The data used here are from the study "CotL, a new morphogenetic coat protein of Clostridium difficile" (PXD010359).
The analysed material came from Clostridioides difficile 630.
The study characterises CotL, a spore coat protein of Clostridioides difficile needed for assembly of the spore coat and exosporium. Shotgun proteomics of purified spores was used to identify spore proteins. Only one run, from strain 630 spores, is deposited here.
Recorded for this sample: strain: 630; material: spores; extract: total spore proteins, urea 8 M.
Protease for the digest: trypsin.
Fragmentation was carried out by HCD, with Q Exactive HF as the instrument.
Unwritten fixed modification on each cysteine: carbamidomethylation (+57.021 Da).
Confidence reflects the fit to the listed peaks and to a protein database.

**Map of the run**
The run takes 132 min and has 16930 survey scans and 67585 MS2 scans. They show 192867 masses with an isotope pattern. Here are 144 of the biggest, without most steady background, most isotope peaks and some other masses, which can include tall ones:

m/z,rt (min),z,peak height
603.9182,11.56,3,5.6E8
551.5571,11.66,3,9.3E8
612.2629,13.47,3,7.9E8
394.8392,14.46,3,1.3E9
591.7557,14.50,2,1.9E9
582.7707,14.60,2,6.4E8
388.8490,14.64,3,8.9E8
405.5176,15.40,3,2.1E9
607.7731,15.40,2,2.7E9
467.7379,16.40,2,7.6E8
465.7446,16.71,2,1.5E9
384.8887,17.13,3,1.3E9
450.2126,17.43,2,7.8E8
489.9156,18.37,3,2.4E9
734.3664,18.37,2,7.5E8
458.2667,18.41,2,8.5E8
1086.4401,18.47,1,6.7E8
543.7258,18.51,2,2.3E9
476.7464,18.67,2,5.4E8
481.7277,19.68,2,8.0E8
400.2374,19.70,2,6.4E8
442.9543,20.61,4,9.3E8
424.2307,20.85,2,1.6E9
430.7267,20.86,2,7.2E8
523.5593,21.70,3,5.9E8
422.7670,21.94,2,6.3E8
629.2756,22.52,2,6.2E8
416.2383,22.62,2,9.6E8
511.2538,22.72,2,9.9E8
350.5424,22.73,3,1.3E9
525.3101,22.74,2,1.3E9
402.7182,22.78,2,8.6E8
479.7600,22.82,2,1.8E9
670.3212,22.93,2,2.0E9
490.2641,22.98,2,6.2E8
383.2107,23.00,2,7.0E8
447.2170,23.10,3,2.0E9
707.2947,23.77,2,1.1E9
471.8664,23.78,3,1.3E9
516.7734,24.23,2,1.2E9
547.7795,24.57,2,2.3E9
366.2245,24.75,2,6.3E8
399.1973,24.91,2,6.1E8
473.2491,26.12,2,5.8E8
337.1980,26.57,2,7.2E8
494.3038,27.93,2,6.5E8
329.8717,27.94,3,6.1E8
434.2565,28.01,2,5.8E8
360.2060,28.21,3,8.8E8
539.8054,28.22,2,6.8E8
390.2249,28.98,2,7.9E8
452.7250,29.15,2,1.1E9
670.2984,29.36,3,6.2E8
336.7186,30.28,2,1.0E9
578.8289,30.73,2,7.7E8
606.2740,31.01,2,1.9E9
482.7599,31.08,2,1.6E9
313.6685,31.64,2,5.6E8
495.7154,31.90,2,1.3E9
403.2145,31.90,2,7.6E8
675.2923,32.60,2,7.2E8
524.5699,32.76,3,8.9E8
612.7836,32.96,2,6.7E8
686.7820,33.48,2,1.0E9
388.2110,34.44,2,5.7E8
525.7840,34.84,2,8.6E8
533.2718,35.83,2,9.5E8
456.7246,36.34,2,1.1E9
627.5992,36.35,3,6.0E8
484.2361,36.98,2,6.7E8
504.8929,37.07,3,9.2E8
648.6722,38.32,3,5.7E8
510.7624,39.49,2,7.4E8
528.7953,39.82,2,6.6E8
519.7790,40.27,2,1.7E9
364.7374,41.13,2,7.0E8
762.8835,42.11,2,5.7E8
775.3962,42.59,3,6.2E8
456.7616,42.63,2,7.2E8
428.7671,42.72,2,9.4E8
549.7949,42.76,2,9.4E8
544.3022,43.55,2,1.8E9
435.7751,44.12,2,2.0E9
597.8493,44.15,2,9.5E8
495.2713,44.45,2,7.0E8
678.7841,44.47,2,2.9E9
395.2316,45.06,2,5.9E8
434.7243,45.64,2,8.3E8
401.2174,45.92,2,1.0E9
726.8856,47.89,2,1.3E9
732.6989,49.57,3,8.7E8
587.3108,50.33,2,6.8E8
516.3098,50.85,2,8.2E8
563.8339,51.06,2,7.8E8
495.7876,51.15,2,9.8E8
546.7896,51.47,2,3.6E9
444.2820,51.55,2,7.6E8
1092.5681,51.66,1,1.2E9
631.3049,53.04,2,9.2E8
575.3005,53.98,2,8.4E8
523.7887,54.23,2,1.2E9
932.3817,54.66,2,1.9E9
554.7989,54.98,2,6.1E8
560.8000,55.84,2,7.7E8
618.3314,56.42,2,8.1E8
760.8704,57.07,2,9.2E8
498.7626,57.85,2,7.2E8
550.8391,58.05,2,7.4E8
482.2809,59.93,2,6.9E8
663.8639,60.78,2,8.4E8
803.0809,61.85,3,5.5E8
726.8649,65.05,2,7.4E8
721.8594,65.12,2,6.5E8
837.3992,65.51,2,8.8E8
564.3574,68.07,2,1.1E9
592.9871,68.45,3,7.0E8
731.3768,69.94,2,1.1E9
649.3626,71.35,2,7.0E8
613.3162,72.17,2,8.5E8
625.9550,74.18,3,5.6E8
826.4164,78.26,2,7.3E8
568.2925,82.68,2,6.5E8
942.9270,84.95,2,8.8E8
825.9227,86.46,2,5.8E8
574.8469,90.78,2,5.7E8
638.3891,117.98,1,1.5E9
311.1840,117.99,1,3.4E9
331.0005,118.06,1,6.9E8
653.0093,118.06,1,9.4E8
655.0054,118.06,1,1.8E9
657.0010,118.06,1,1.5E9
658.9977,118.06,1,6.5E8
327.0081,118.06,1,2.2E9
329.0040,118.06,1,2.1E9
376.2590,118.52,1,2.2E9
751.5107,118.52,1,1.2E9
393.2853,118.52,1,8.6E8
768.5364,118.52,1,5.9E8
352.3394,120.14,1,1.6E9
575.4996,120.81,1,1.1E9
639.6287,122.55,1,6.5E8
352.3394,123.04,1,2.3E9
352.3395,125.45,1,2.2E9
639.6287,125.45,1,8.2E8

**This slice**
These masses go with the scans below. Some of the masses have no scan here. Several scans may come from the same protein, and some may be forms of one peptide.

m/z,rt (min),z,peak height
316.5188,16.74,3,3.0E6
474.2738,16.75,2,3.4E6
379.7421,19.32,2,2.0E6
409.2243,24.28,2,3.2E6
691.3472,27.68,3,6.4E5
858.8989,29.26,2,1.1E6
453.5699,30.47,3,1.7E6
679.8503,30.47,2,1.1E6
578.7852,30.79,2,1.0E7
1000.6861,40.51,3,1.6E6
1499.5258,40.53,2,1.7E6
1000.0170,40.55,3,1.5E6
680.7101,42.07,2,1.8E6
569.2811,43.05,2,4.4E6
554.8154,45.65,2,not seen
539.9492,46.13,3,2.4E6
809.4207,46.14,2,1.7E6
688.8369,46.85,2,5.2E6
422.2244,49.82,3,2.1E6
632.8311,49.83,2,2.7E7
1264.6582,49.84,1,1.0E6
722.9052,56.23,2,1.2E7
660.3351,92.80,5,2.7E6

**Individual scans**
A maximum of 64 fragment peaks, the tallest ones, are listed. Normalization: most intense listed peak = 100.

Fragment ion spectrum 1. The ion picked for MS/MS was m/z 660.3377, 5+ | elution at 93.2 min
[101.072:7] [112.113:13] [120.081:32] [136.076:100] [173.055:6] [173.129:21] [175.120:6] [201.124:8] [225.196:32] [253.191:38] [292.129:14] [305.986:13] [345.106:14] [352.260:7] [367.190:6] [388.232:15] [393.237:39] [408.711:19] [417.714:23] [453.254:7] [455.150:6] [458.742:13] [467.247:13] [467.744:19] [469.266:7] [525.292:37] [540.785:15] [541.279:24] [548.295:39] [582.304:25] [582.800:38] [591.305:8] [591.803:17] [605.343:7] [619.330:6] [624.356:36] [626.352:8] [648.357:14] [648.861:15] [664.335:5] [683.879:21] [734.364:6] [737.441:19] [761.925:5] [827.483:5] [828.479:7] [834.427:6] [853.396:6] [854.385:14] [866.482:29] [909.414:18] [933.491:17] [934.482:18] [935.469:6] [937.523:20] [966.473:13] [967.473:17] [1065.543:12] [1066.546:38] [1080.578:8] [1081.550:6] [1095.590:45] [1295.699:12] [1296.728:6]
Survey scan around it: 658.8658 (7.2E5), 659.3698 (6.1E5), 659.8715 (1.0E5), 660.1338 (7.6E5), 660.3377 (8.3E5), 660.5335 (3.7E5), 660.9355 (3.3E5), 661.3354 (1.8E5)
Match: unknown

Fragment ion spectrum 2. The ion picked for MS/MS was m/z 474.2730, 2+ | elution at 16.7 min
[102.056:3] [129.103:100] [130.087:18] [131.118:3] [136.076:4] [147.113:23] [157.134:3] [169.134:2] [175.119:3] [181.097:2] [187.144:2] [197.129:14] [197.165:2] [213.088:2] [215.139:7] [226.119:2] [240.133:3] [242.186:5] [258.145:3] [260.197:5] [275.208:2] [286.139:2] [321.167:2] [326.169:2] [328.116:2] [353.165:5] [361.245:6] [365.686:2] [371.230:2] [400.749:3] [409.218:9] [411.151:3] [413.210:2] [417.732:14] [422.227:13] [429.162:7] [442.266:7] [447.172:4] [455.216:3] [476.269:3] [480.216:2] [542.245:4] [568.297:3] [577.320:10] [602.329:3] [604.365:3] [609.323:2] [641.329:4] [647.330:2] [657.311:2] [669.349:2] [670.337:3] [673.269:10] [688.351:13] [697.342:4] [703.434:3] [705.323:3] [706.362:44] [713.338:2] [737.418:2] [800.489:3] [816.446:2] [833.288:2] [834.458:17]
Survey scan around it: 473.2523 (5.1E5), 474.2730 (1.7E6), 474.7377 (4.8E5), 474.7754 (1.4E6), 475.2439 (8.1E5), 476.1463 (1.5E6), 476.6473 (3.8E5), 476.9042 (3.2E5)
Match: IKETDTIK (firm, 99%)
From: Lipoprotein (CD630_12320, Q18B93)
Interpreted peaks:
imm. E: 102.056
y1-H2O+: 129.103
y1-NH3+: 130.087
y1+: 147.113
b2+: 242.186
y2+: 260.197
y3+: 361.245
b3+: 371.230
y7-NH3++: 409.218
y7++: 417.732
int ETDT: 447.172
y4+: 476.269
y5+: 577.320
b6-H2O+: 670.337
b6+: 688.351
y6+: 706.362
y7-H2O+: 816.446
y7+: 834.458

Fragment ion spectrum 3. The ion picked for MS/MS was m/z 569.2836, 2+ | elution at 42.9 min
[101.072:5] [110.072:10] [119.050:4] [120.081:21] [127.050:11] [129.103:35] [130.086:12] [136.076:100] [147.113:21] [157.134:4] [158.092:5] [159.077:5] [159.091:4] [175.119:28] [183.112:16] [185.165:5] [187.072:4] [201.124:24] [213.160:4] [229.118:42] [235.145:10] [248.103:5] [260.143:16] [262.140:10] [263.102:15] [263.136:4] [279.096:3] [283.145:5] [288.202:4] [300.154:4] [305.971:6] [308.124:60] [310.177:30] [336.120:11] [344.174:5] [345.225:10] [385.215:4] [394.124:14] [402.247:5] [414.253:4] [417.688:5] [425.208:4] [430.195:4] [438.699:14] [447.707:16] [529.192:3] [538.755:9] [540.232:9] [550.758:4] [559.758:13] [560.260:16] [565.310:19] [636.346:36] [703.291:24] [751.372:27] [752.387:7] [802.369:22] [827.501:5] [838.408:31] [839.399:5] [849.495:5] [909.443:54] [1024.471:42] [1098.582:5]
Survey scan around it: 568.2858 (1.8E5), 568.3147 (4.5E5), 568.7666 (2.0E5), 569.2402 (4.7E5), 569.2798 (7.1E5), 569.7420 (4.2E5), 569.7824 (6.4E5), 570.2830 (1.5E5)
Match: IDASDAYNLR (good, 90%)
From: Lipoprotein (CD630_12320, Q18B93)
Interpreted peaks:
imm. Y: 136.076
y1-NH3+: 158.092
int AS: 159.077
y1+: 175.119
int DA: 187.072
a2+: 201.124
b2+: 229.118
y2+: 288.202
b3+: 300.154
y3+: 402.247
y4+: 565.310
y5+: 636.346
y6+: 751.372
y7+: 838.408
y8+: 909.443
y9+: 1024.471

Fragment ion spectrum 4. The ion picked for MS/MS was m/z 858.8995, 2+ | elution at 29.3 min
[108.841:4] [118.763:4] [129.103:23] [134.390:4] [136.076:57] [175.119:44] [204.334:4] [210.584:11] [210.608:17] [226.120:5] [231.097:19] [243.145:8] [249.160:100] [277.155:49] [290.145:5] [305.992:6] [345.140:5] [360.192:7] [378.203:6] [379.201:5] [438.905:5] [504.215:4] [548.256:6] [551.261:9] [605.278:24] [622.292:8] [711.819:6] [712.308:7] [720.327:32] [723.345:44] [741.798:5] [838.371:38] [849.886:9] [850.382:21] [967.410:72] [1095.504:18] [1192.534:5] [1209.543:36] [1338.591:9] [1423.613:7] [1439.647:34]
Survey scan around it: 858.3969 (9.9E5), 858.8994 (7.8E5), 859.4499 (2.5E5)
Match: YITENKEDTANFDR isolated at M+1 (firm, 99%)
From: Lipoprotein (CD630_12320, Q18B93)
Interpreted peaks:
imm. Y: 136.076
y1+: 175.119
int TE: 231.097
int NK: 243.145
a2+: 249.160
b2+: 277.155
y2+: 290.145
int TEN: 345.140
b3-H2O+: 360.192
b3+: 378.203
y9++: 548.256
y4+: 551.261
y10++: 605.278
y5+: 622.292
y12-NH3++: 711.819
y12++: 720.327
y6+: 723.345
y7+: 838.371
precursor-NH3++: 849.886
precursor-NH3++ iso1: 850.382
y8+: 967.410
y9+: 1095.504
y10-NH3+: 1192.534
y10+: 1209.543
y11+: 1338.591
y12+: 1439.647

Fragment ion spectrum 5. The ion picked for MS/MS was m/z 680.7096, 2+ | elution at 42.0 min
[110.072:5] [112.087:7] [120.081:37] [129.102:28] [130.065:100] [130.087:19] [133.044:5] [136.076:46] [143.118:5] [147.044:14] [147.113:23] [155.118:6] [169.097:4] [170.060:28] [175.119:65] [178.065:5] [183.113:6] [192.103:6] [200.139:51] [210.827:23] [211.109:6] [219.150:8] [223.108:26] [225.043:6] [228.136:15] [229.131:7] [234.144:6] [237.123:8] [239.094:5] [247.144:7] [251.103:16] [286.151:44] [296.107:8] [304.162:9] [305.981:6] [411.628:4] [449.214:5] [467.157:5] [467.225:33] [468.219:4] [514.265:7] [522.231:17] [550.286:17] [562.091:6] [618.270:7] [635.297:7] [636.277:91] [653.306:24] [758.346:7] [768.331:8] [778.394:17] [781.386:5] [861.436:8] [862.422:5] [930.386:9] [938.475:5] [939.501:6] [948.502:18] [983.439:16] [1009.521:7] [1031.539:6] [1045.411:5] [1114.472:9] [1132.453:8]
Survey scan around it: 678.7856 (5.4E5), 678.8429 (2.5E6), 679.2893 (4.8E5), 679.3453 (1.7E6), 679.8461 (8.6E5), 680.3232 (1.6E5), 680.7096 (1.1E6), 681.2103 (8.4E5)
Match: not identified

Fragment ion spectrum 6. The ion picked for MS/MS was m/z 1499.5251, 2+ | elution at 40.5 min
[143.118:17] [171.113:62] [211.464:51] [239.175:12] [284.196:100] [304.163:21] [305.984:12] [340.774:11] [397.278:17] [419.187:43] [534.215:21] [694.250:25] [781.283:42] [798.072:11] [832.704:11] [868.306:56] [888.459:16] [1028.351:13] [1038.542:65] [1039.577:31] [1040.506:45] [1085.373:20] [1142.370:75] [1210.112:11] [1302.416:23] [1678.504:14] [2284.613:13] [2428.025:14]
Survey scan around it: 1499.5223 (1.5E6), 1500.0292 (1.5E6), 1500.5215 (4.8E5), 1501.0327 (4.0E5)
Match: AVILSSEDDCDDDCTCGGCSSCDDRE (firm, 99%)
From: Zinc ribbon domain-containing protein (CD630_12470, Q18BA8)
Interpreted peaks:
a2+: 143.118
b2+: 171.113
b3+: 284.196
y2+: 304.163
b4+: 397.278
y3+: 419.187
y4+: 534.215
y5+: 694.250
y6+: 781.283
y7+: 868.306
y8+: 1028.351
y9+: 1085.373
y10+: 1142.370
y11+: 1302.416
y14+: 1678.504

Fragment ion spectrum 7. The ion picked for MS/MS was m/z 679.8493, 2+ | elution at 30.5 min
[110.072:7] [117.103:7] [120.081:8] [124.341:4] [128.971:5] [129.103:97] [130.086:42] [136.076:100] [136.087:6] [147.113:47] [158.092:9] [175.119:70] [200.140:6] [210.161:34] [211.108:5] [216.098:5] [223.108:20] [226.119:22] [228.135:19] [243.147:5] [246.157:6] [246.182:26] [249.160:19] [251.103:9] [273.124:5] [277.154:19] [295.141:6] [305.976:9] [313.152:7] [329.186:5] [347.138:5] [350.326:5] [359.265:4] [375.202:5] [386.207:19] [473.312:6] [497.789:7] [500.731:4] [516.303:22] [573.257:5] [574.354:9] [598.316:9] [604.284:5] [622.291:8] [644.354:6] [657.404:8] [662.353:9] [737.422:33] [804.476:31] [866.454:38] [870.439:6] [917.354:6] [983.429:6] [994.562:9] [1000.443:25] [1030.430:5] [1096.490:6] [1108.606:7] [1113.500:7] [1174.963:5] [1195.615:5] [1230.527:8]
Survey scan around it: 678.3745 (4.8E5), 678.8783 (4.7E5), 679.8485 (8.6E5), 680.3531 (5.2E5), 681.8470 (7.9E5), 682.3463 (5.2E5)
Match: YSNKEYTNLVK (firm, 99%)
From: Lipoprotein (CD630_12320, Q18B93)
Interpreted peaks:
y1-H2O+: 129.103
y1-NH3+: 130.086
imm. Y: 136.076
y1+: 147.113
int NL-CO: 200.140
int TN: 216.098
a2+: 223.108
int NL: 228.135
int NK: 243.147
y2+: 246.182
b2+: 251.103
b3-H2O+: 347.138
y3+: 359.265
y4+: 473.312
y8++: 497.789
b8++: 500.731
y5+: 574.354
y10++: 598.316
b5-H2O+: 604.284
b5+: 622.291
y6+: 737.422
y7+: 866.454
b8-NH3+: 983.429
y8+: 994.562
b8+: 1000.443
b9-NH3+: 1096.490
y9+: 1108.606
b9+: 1113.500
y10+: 1195.615

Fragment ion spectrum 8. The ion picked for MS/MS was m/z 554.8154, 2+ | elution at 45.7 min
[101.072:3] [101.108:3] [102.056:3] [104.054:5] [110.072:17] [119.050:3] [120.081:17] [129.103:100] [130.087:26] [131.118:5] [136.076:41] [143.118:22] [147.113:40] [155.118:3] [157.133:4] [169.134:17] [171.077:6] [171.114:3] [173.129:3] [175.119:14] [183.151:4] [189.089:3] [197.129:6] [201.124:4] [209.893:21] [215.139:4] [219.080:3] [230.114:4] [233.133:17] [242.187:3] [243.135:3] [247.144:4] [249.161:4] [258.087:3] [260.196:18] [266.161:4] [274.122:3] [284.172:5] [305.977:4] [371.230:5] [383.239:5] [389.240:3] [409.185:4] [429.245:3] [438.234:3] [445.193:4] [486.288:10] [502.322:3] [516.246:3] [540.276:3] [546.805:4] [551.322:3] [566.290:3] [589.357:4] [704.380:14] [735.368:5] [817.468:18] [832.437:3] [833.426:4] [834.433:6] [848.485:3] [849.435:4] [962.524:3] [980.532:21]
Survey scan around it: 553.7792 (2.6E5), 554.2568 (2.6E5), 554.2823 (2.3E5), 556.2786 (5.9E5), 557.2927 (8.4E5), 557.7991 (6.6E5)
Match: KYLDSIEIK (firm, 99%)
From: Lipoprotein (CD630_12320, Q18B93)
Interpreted peaks:
a1+: 101.108
imm. E: 102.056
y1-H2O+: 129.103
y1-NH3+: 130.087
imm. Y: 136.076
y1+: 147.113
y2-H2O+: 242.187
y2+: 260.196
y3-H2O+: 371.230
y3+: 389.240
int DSIE: 445.193
y4+: 502.322
y5+: 589.357
y6+: 704.380
y7+: 817.468
b7+: 849.435
b8+: 962.524
y8+: 980.532

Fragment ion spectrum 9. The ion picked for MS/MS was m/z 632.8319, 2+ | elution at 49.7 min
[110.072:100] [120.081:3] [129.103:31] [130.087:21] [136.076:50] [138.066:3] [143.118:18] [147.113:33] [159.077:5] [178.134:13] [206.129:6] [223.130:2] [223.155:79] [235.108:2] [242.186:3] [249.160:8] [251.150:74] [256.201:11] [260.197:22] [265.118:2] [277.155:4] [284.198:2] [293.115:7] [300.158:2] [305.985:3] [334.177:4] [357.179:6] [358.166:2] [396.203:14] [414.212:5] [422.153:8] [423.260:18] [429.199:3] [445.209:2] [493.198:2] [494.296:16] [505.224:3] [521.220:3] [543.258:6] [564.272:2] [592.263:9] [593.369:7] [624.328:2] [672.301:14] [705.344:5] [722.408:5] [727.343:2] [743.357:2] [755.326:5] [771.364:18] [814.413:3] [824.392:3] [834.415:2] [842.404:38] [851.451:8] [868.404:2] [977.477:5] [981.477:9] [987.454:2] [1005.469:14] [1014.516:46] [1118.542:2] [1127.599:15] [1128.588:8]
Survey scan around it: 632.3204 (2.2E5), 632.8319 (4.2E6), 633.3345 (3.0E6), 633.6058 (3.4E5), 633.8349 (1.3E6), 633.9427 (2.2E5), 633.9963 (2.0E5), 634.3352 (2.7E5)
Match: HLYEEVAYLK (firm, 99%)
From: Zinc ribbon domain-containing protein (CD630_12470, Q18BA8)
Interpreted peaks:
imm. H: 110.072
y1-H2O+: 129.103
y1-NH3+: 130.087
imm. Y: 136.076
y1+: 147.113
a2+: 223.155
int AY: 235.108
y2-H2O+: 242.186
int LY-CO: 249.160
b2+: 251.150
y2+: 260.197
int YE-CO: 265.118
int LY: 277.155
int YE: 293.115
int EVA: 300.158
int VAY: 334.177
b3-H2O+: 396.203
b3+: 414.212
int YEE: 422.153
y3+: 423.260
int EEVA: 429.199
y4+: 494.296
b4+: 543.258
y5+: 593.369
b5+: 672.301
y6+: 722.408
b6+: 771.364
a7+: 814.413
b7-H2O+: 824.392
b7+: 842.404
y7+: 851.451
a8+: 977.477
b8-H2O+: 987.454
b8+: 1005.469
y8+: 1014.516
b9+: 1118.542
y9+: 1127.599

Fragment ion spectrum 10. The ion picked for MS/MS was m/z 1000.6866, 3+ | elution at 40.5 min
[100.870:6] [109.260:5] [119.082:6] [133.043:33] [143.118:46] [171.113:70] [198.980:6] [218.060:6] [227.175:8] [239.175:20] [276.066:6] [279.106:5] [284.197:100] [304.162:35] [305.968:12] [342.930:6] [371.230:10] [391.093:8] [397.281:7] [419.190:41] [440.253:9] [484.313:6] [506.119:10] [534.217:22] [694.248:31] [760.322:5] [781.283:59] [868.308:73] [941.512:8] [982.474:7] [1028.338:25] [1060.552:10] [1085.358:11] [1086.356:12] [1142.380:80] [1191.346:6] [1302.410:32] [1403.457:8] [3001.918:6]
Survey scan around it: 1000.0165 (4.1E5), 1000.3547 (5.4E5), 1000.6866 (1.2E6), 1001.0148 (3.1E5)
Match: AVILSSEDDCDDDCTCGGCSSCDDRE isolated at M+2 (firm, 99%)
From: Zinc ribbon domain-containing protein (CD630_12470, Q18BA8)
Interpreted peaks:
imm. C(cam): 133.043
a2+: 143.118
b2+: 171.113
int CG: 218.060
int IL: 227.175
int DC: 276.066
b3+: 284.197
y2+: 304.162
int DDC: 391.093
b4+: 397.281
y3+: 419.190
b5+: 484.313
int DDCD: 506.119
y4+: 534.217
y5+: 694.248
y6+: 781.283
y7+: 868.308
y8+: 1028.338
y9+: 1085.358
y9+ iso1: 1086.356
y10+: 1142.380
y11+: 1302.410
y12+: 1403.457

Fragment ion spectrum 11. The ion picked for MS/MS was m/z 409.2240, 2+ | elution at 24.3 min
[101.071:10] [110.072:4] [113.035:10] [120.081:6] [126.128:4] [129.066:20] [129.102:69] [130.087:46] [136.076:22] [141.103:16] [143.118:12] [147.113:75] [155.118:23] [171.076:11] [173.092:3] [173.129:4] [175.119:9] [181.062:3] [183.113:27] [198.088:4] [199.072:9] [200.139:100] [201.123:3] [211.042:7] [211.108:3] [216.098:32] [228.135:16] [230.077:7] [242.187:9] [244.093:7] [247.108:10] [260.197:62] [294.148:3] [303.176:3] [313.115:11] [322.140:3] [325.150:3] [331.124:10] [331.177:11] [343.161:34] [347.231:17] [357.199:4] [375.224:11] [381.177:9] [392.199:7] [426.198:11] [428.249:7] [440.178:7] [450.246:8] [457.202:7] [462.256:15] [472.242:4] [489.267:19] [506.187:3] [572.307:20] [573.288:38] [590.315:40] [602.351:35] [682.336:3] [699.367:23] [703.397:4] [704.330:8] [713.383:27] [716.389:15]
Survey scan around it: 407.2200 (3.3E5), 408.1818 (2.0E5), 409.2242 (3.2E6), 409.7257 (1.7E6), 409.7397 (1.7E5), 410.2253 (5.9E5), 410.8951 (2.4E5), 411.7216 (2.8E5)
Match: TNLNDIK (good, 95%)
From: Lipoprotein (CD630_12320, Q18B93)
Interpreted peaks:
y1-H2O+: 129.102
y1-NH3+: 130.087
y1+: 147.113
b2-H2O+: 198.088
b2-NH3+: 199.072
b2+: 216.098
y2-H2O+: 242.187
y2+: 260.197
int LND: 343.161
y3+: 375.224
b4-NH3+: 426.198
int NLND: 457.202
y4-NH3+: 472.242
y4+: 489.267
y5+: 602.351
y6-NH3+: 699.367
y6+: 716.389

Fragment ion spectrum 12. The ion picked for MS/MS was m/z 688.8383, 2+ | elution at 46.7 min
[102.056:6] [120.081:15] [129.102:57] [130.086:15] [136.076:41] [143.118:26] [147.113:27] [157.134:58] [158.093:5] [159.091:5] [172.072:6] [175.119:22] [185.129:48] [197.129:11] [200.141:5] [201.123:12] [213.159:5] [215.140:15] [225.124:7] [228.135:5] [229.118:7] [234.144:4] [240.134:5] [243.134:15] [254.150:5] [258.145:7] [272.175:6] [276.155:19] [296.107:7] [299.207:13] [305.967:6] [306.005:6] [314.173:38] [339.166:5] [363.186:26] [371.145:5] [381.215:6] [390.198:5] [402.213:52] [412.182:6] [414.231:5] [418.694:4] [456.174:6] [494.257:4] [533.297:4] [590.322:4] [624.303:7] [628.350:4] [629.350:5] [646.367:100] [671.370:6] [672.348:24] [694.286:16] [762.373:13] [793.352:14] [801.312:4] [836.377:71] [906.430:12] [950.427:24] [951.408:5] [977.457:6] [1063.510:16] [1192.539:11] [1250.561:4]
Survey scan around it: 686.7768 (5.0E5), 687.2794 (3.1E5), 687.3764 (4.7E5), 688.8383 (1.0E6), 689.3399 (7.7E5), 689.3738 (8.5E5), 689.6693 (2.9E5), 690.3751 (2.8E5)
Match: ALELNPDNEYAK (firm, 99%)
From: Lipoprotein (CD630_12320, Q18B93)
Interpreted peaks:
imm. E: 102.056
y1-H2O+: 129.102
y1-NH3+: 130.086
imm. Y: 136.076
y1+: 147.113
a2+: 157.134
b2+: 185.129
y2-H2O+: 200.141
y2-NH3+: 201.123
b3+: 314.173
y3+: 381.215
y7++: 418.694
int PDNE: 456.174
y5+: 624.303
y7+: 836.377
y8+: 950.427
y9+: 1063.510

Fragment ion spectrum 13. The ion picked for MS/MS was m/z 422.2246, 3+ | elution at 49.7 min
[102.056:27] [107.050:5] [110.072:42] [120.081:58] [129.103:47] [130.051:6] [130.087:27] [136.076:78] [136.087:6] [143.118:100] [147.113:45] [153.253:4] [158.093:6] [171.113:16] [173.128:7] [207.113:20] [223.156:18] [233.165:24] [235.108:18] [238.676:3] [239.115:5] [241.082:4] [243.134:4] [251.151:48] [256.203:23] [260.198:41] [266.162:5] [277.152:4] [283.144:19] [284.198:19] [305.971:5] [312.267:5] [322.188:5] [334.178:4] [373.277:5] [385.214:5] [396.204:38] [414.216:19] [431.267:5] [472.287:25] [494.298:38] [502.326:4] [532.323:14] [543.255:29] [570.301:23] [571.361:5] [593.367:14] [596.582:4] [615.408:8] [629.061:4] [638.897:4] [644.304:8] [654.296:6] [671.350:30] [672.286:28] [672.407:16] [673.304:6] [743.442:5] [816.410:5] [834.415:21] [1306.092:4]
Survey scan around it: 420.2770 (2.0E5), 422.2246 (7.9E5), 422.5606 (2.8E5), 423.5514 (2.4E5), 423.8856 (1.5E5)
The same neutral mass as scan 9, in a different charge state and at about the same time. The peaks in common include that scan's b2+, b3+, b4+, y1+, y2+, y4+ and y5+.
Match: HLYEEVAYLK (firm, 99%)
From: Zinc ribbon domain-containing protein (CD630_12470, Q18BA8)
Interpreted peaks:
imm. E: 102.056
imm. H: 110.072
y1-H2O+: 129.103
y1-NH3+: 130.087
imm. Y: 136.076
int VA-CO: 143.118
y1+: 147.113
int VA: 171.113
int AY-CO: 207.113
a2+: 223.156
int AY: 235.108
b2+: 251.151
y2+: 260.198
int VAY: 334.178
b3-H2O+: 396.204
b3+: 414.216
y4+: 494.298
b4+: 543.255
y5+: 593.367

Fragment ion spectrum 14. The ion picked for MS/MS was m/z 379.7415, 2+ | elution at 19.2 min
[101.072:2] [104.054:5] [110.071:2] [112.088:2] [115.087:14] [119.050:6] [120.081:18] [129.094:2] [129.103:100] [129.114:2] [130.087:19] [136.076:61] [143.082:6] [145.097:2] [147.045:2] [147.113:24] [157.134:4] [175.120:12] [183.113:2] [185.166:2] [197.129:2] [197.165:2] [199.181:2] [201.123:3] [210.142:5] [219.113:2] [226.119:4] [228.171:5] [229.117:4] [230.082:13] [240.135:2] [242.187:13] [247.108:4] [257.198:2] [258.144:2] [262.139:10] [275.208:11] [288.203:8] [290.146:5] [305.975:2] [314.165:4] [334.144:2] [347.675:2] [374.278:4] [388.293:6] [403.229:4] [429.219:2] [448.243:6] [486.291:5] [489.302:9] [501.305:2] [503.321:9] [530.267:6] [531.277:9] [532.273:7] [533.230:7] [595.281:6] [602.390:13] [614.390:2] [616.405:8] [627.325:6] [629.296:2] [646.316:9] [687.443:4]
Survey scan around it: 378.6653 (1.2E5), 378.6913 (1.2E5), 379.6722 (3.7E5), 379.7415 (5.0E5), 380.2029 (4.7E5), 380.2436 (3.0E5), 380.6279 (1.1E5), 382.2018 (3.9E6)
Match: AAIDIKK (good, 95%)
From: Lipoprotein (CD630_12320, Q18B93)
Interpreted peaks:
a2+: 115.087
y1-H2O+: 129.103
y1-NH3+: 130.087
b2+: 143.082
y1+: 147.113
a3+: 228.171
y2-H2O+: 257.198
y2+: 275.208
y3+: 388.293
y4-NH3+: 486.291
y4+: 503.321
y5+: 616.405
y6+: 687.443

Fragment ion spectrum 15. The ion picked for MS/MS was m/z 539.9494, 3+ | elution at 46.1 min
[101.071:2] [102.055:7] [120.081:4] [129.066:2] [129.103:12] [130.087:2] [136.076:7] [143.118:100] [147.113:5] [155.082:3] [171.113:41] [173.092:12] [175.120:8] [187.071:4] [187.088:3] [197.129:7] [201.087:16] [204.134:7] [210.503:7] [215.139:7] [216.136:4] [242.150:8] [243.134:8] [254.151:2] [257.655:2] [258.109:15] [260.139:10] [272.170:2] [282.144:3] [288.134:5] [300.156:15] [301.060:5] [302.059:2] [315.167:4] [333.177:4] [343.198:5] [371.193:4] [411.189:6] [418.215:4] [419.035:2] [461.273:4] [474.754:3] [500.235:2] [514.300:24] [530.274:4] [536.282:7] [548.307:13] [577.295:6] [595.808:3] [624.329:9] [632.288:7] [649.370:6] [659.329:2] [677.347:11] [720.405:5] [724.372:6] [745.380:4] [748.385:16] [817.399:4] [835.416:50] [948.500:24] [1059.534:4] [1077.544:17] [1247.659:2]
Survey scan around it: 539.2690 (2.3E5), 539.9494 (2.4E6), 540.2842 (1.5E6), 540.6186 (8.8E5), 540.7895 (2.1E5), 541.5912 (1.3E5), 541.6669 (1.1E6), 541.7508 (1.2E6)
Match: GLAEGLEISAESKEGK (firm, 99%)
From: Zinc ribbon domain-containing protein (CD630_12470, Q18BA8)
Interpreted peaks:
imm. E: 102.055
y1-H2O+: 129.103
y1-NH3+: 130.087
a2+: 143.118
y1+: 147.113
b2+: 171.113
int AE-CO: 173.092
int EG: 187.071
int AE: 201.087
y2+: 204.134
int LE-CO: 215.139
int SK: 216.136
b3+: 242.150
int LE: 243.134
int AEG: 258.109
int EGL-H2O: 282.144
int EGL: 300.156
y3-H2O+: 315.167
y3+: 333.177
a4+: 343.198
b4+: 371.193
y8++: 418.215
y4+: 461.273
y9++: 474.754
y10-H2O++: 530.274
y5+: 548.307
y12++: 624.329
y6+: 677.347
y14++: 724.372
y7+: 748.385
y8-H2O+: 817.399
y8+: 835.416
y9+: 948.500
y10-H2O+: 1059.534
y10+: 1077.544
y12+: 1247.659

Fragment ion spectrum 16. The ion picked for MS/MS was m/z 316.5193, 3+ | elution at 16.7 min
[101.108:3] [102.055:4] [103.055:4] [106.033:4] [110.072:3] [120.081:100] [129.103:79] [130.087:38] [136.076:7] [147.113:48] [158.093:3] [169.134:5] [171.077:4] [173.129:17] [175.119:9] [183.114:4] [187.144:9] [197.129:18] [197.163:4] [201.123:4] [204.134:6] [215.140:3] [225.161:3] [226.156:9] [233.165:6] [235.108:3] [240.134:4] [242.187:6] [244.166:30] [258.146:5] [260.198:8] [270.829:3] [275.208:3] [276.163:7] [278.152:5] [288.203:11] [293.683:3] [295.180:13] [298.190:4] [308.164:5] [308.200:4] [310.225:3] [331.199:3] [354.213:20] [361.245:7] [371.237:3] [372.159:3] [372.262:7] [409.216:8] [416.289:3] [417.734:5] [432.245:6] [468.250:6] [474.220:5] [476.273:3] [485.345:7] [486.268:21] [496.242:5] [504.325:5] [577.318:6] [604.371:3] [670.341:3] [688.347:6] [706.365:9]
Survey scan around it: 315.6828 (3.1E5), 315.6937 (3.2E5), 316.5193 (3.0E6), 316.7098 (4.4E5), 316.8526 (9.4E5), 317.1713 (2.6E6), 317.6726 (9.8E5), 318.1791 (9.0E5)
Same neutral mass as scan 2, in a different charge state and at about the same time. Shared peaks include that scan's b6+, y1+, y2+, y3+, y4+, y5+, y6+ and y7++.
Match: IKETDTIK (firm, 99%)
From: Lipoprotein (CD630_12320, Q18B93)
Interpreted peaks:
imm. K: 101.108
imm. E: 102.055
y1-H2O+: 129.103
y1-NH3+: 130.087
y1+: 147.113
b2-NH3+: 225.161
b2+: 242.187
y2+: 260.198
y3+: 361.245
y7-NH3++: 409.216
y7++: 417.734
int KETD: 474.220
y4+: 476.273
y5+: 577.318
b6-H2O+: 670.341
b6+: 688.347
y6+: 706.365

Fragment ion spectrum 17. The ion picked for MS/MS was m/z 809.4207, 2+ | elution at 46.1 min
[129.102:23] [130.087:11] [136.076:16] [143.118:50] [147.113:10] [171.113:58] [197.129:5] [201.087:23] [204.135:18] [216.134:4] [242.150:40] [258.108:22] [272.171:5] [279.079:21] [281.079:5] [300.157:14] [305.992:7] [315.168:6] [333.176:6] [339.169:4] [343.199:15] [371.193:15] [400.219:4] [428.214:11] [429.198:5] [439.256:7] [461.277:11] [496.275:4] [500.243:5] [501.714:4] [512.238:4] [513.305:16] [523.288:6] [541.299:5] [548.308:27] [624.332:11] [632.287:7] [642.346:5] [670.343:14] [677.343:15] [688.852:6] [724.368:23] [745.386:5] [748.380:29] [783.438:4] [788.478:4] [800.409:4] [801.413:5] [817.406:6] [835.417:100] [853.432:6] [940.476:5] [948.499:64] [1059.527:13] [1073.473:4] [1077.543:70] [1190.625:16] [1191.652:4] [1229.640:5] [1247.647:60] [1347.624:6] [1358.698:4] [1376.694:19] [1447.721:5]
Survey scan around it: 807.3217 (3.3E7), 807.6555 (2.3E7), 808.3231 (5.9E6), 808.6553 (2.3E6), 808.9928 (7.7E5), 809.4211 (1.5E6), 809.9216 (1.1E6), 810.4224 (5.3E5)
Same neutral mass as scan 15, at another charge and at about the same time. Recurring here: that scan's y6+, y7+, y8+, y9+, y10+, y12+, y12++ and y14++.
Match: GLAEGLEISAESKEGK (firm, 99%)
From: Zinc ribbon domain-containing protein (CD630_12470, Q18BA8)
Interpreted peaks:
y1-H2O+: 129.102
y1-NH3+: 130.087
a2+: 143.118
y1+: 147.113
b2+: 171.113
int AE: 201.087
y2+: 204.135
int SK: 216.134
b3+: 242.150
int AEG: 258.108
int EGL: 300.157
y3-H2O+: 315.168
y3+: 333.176
a4+: 343.199
b4+: 371.193
a5+: 400.219
b5+: 428.214
int EGLE: 429.198
y4+: 461.277
a6+: 513.305
b6-H2O+: 523.288
b6+: 541.299
y5+: 548.308
y12++: 624.332
a7+: 642.346
b7+: 670.343
y6+: 677.343
y13++: 688.852
y14++: 724.368
y7+: 748.380
precursor-H2O++: 800.409
y8-H2O+: 817.406
y8+: 835.417
y9+: 948.499
y10-H2O+: 1059.527
y10+: 1077.543
y11+: 1190.625
y12-H2O+: 1229.640
y12+: 1247.647
y13-H2O+: 1358.698
y13+: 1376.694
y14+: 1447.721

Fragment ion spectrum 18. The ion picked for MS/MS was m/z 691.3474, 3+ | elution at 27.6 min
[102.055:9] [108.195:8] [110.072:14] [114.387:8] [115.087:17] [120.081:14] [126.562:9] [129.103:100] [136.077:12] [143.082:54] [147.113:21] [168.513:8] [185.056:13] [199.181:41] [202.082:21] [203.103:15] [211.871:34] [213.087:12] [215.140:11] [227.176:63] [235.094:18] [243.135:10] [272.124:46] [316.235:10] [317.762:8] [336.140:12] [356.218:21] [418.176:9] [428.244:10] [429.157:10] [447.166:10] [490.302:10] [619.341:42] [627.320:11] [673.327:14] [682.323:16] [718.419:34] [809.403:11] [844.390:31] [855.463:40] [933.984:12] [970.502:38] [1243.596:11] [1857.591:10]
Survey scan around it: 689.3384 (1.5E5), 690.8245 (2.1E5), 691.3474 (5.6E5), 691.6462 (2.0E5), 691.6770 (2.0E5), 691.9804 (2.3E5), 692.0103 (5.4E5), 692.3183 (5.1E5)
Match: not identified

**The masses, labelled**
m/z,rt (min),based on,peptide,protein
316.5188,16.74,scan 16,IKETDTIK,Lipoprotein (Q18B93)
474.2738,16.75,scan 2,IKETDTIK,Lipoprotein (Q18B93)
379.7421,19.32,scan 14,AAIDIKK,Lipoprotein (Q18B93)
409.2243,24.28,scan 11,TNLNDIK,Lipoprotein (Q18B93)
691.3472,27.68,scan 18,unknown,-
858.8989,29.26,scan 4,YITENKEDTANFDR isolated at M+1,Lipoprotein (Q18B93)
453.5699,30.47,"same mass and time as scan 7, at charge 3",YSNKEYTNLVK,Lipoprotein (Q18B93)
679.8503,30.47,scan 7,YSNKEYTNLVK,Lipoprotein (Q18B93)
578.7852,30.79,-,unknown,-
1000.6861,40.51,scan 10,AVILSSEDDCDDDCTCGGCSSCDDRE isolated at M+2,Zinc ribbon domain-containing protein (Q18BA8)
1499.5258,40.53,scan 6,AVILSSEDDCDDDCTCGGCSSCDDRE,Zinc ribbon domain-containing protein (Q18BA8)
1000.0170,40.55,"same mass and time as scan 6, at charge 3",AVILSSEDDCDDDCTCGGCSSCDDRE,Zinc ribbon domain-containing protein (Q18BA8)
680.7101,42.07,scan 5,unknown,-
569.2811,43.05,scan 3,IDASDAYNLR,Lipoprotein (Q18B93)
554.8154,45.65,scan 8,KYLDSIEIK,Lipoprotein (Q18B93)
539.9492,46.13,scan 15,GLAEGLEISAESKEGK,Zinc ribbon domain-containing protein (Q18BA8)
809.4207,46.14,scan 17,GLAEGLEISAESKEGK,Zinc ribbon domain-containing protein (Q18BA8)
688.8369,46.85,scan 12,ALELNPDNEYAK,Lipoprotein (Q18B93)
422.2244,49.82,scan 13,HLYEEVAYLK,Zinc ribbon domain-containing protein (Q18BA8)
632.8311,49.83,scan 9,HLYEEVAYLK,Zinc ribbon domain-containing protein (Q18BA8)
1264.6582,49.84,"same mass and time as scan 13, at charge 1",HLYEEVAYLK,Zinc ribbon domain-containing protein (Q18BA8)
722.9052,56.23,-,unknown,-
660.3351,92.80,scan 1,unknown,-

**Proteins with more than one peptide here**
- Scans 2, 3, 4, 7, 8, 11, 12, 14 and 16: 8 peptides of Lipoprotein (CD630_12320, Q18B93). These scans cover residues 35-43, 94-126, 170-176, 224-233 and 253-271 of its 273 residues.
- Scans 6, 9, 10, 13, 15 and 17: 3 peptides of Zinc ribbon domain-containing protein (CD630_12470, Q18BA8). These scans cover residues 3-28 and 126-151 of its 151 residues.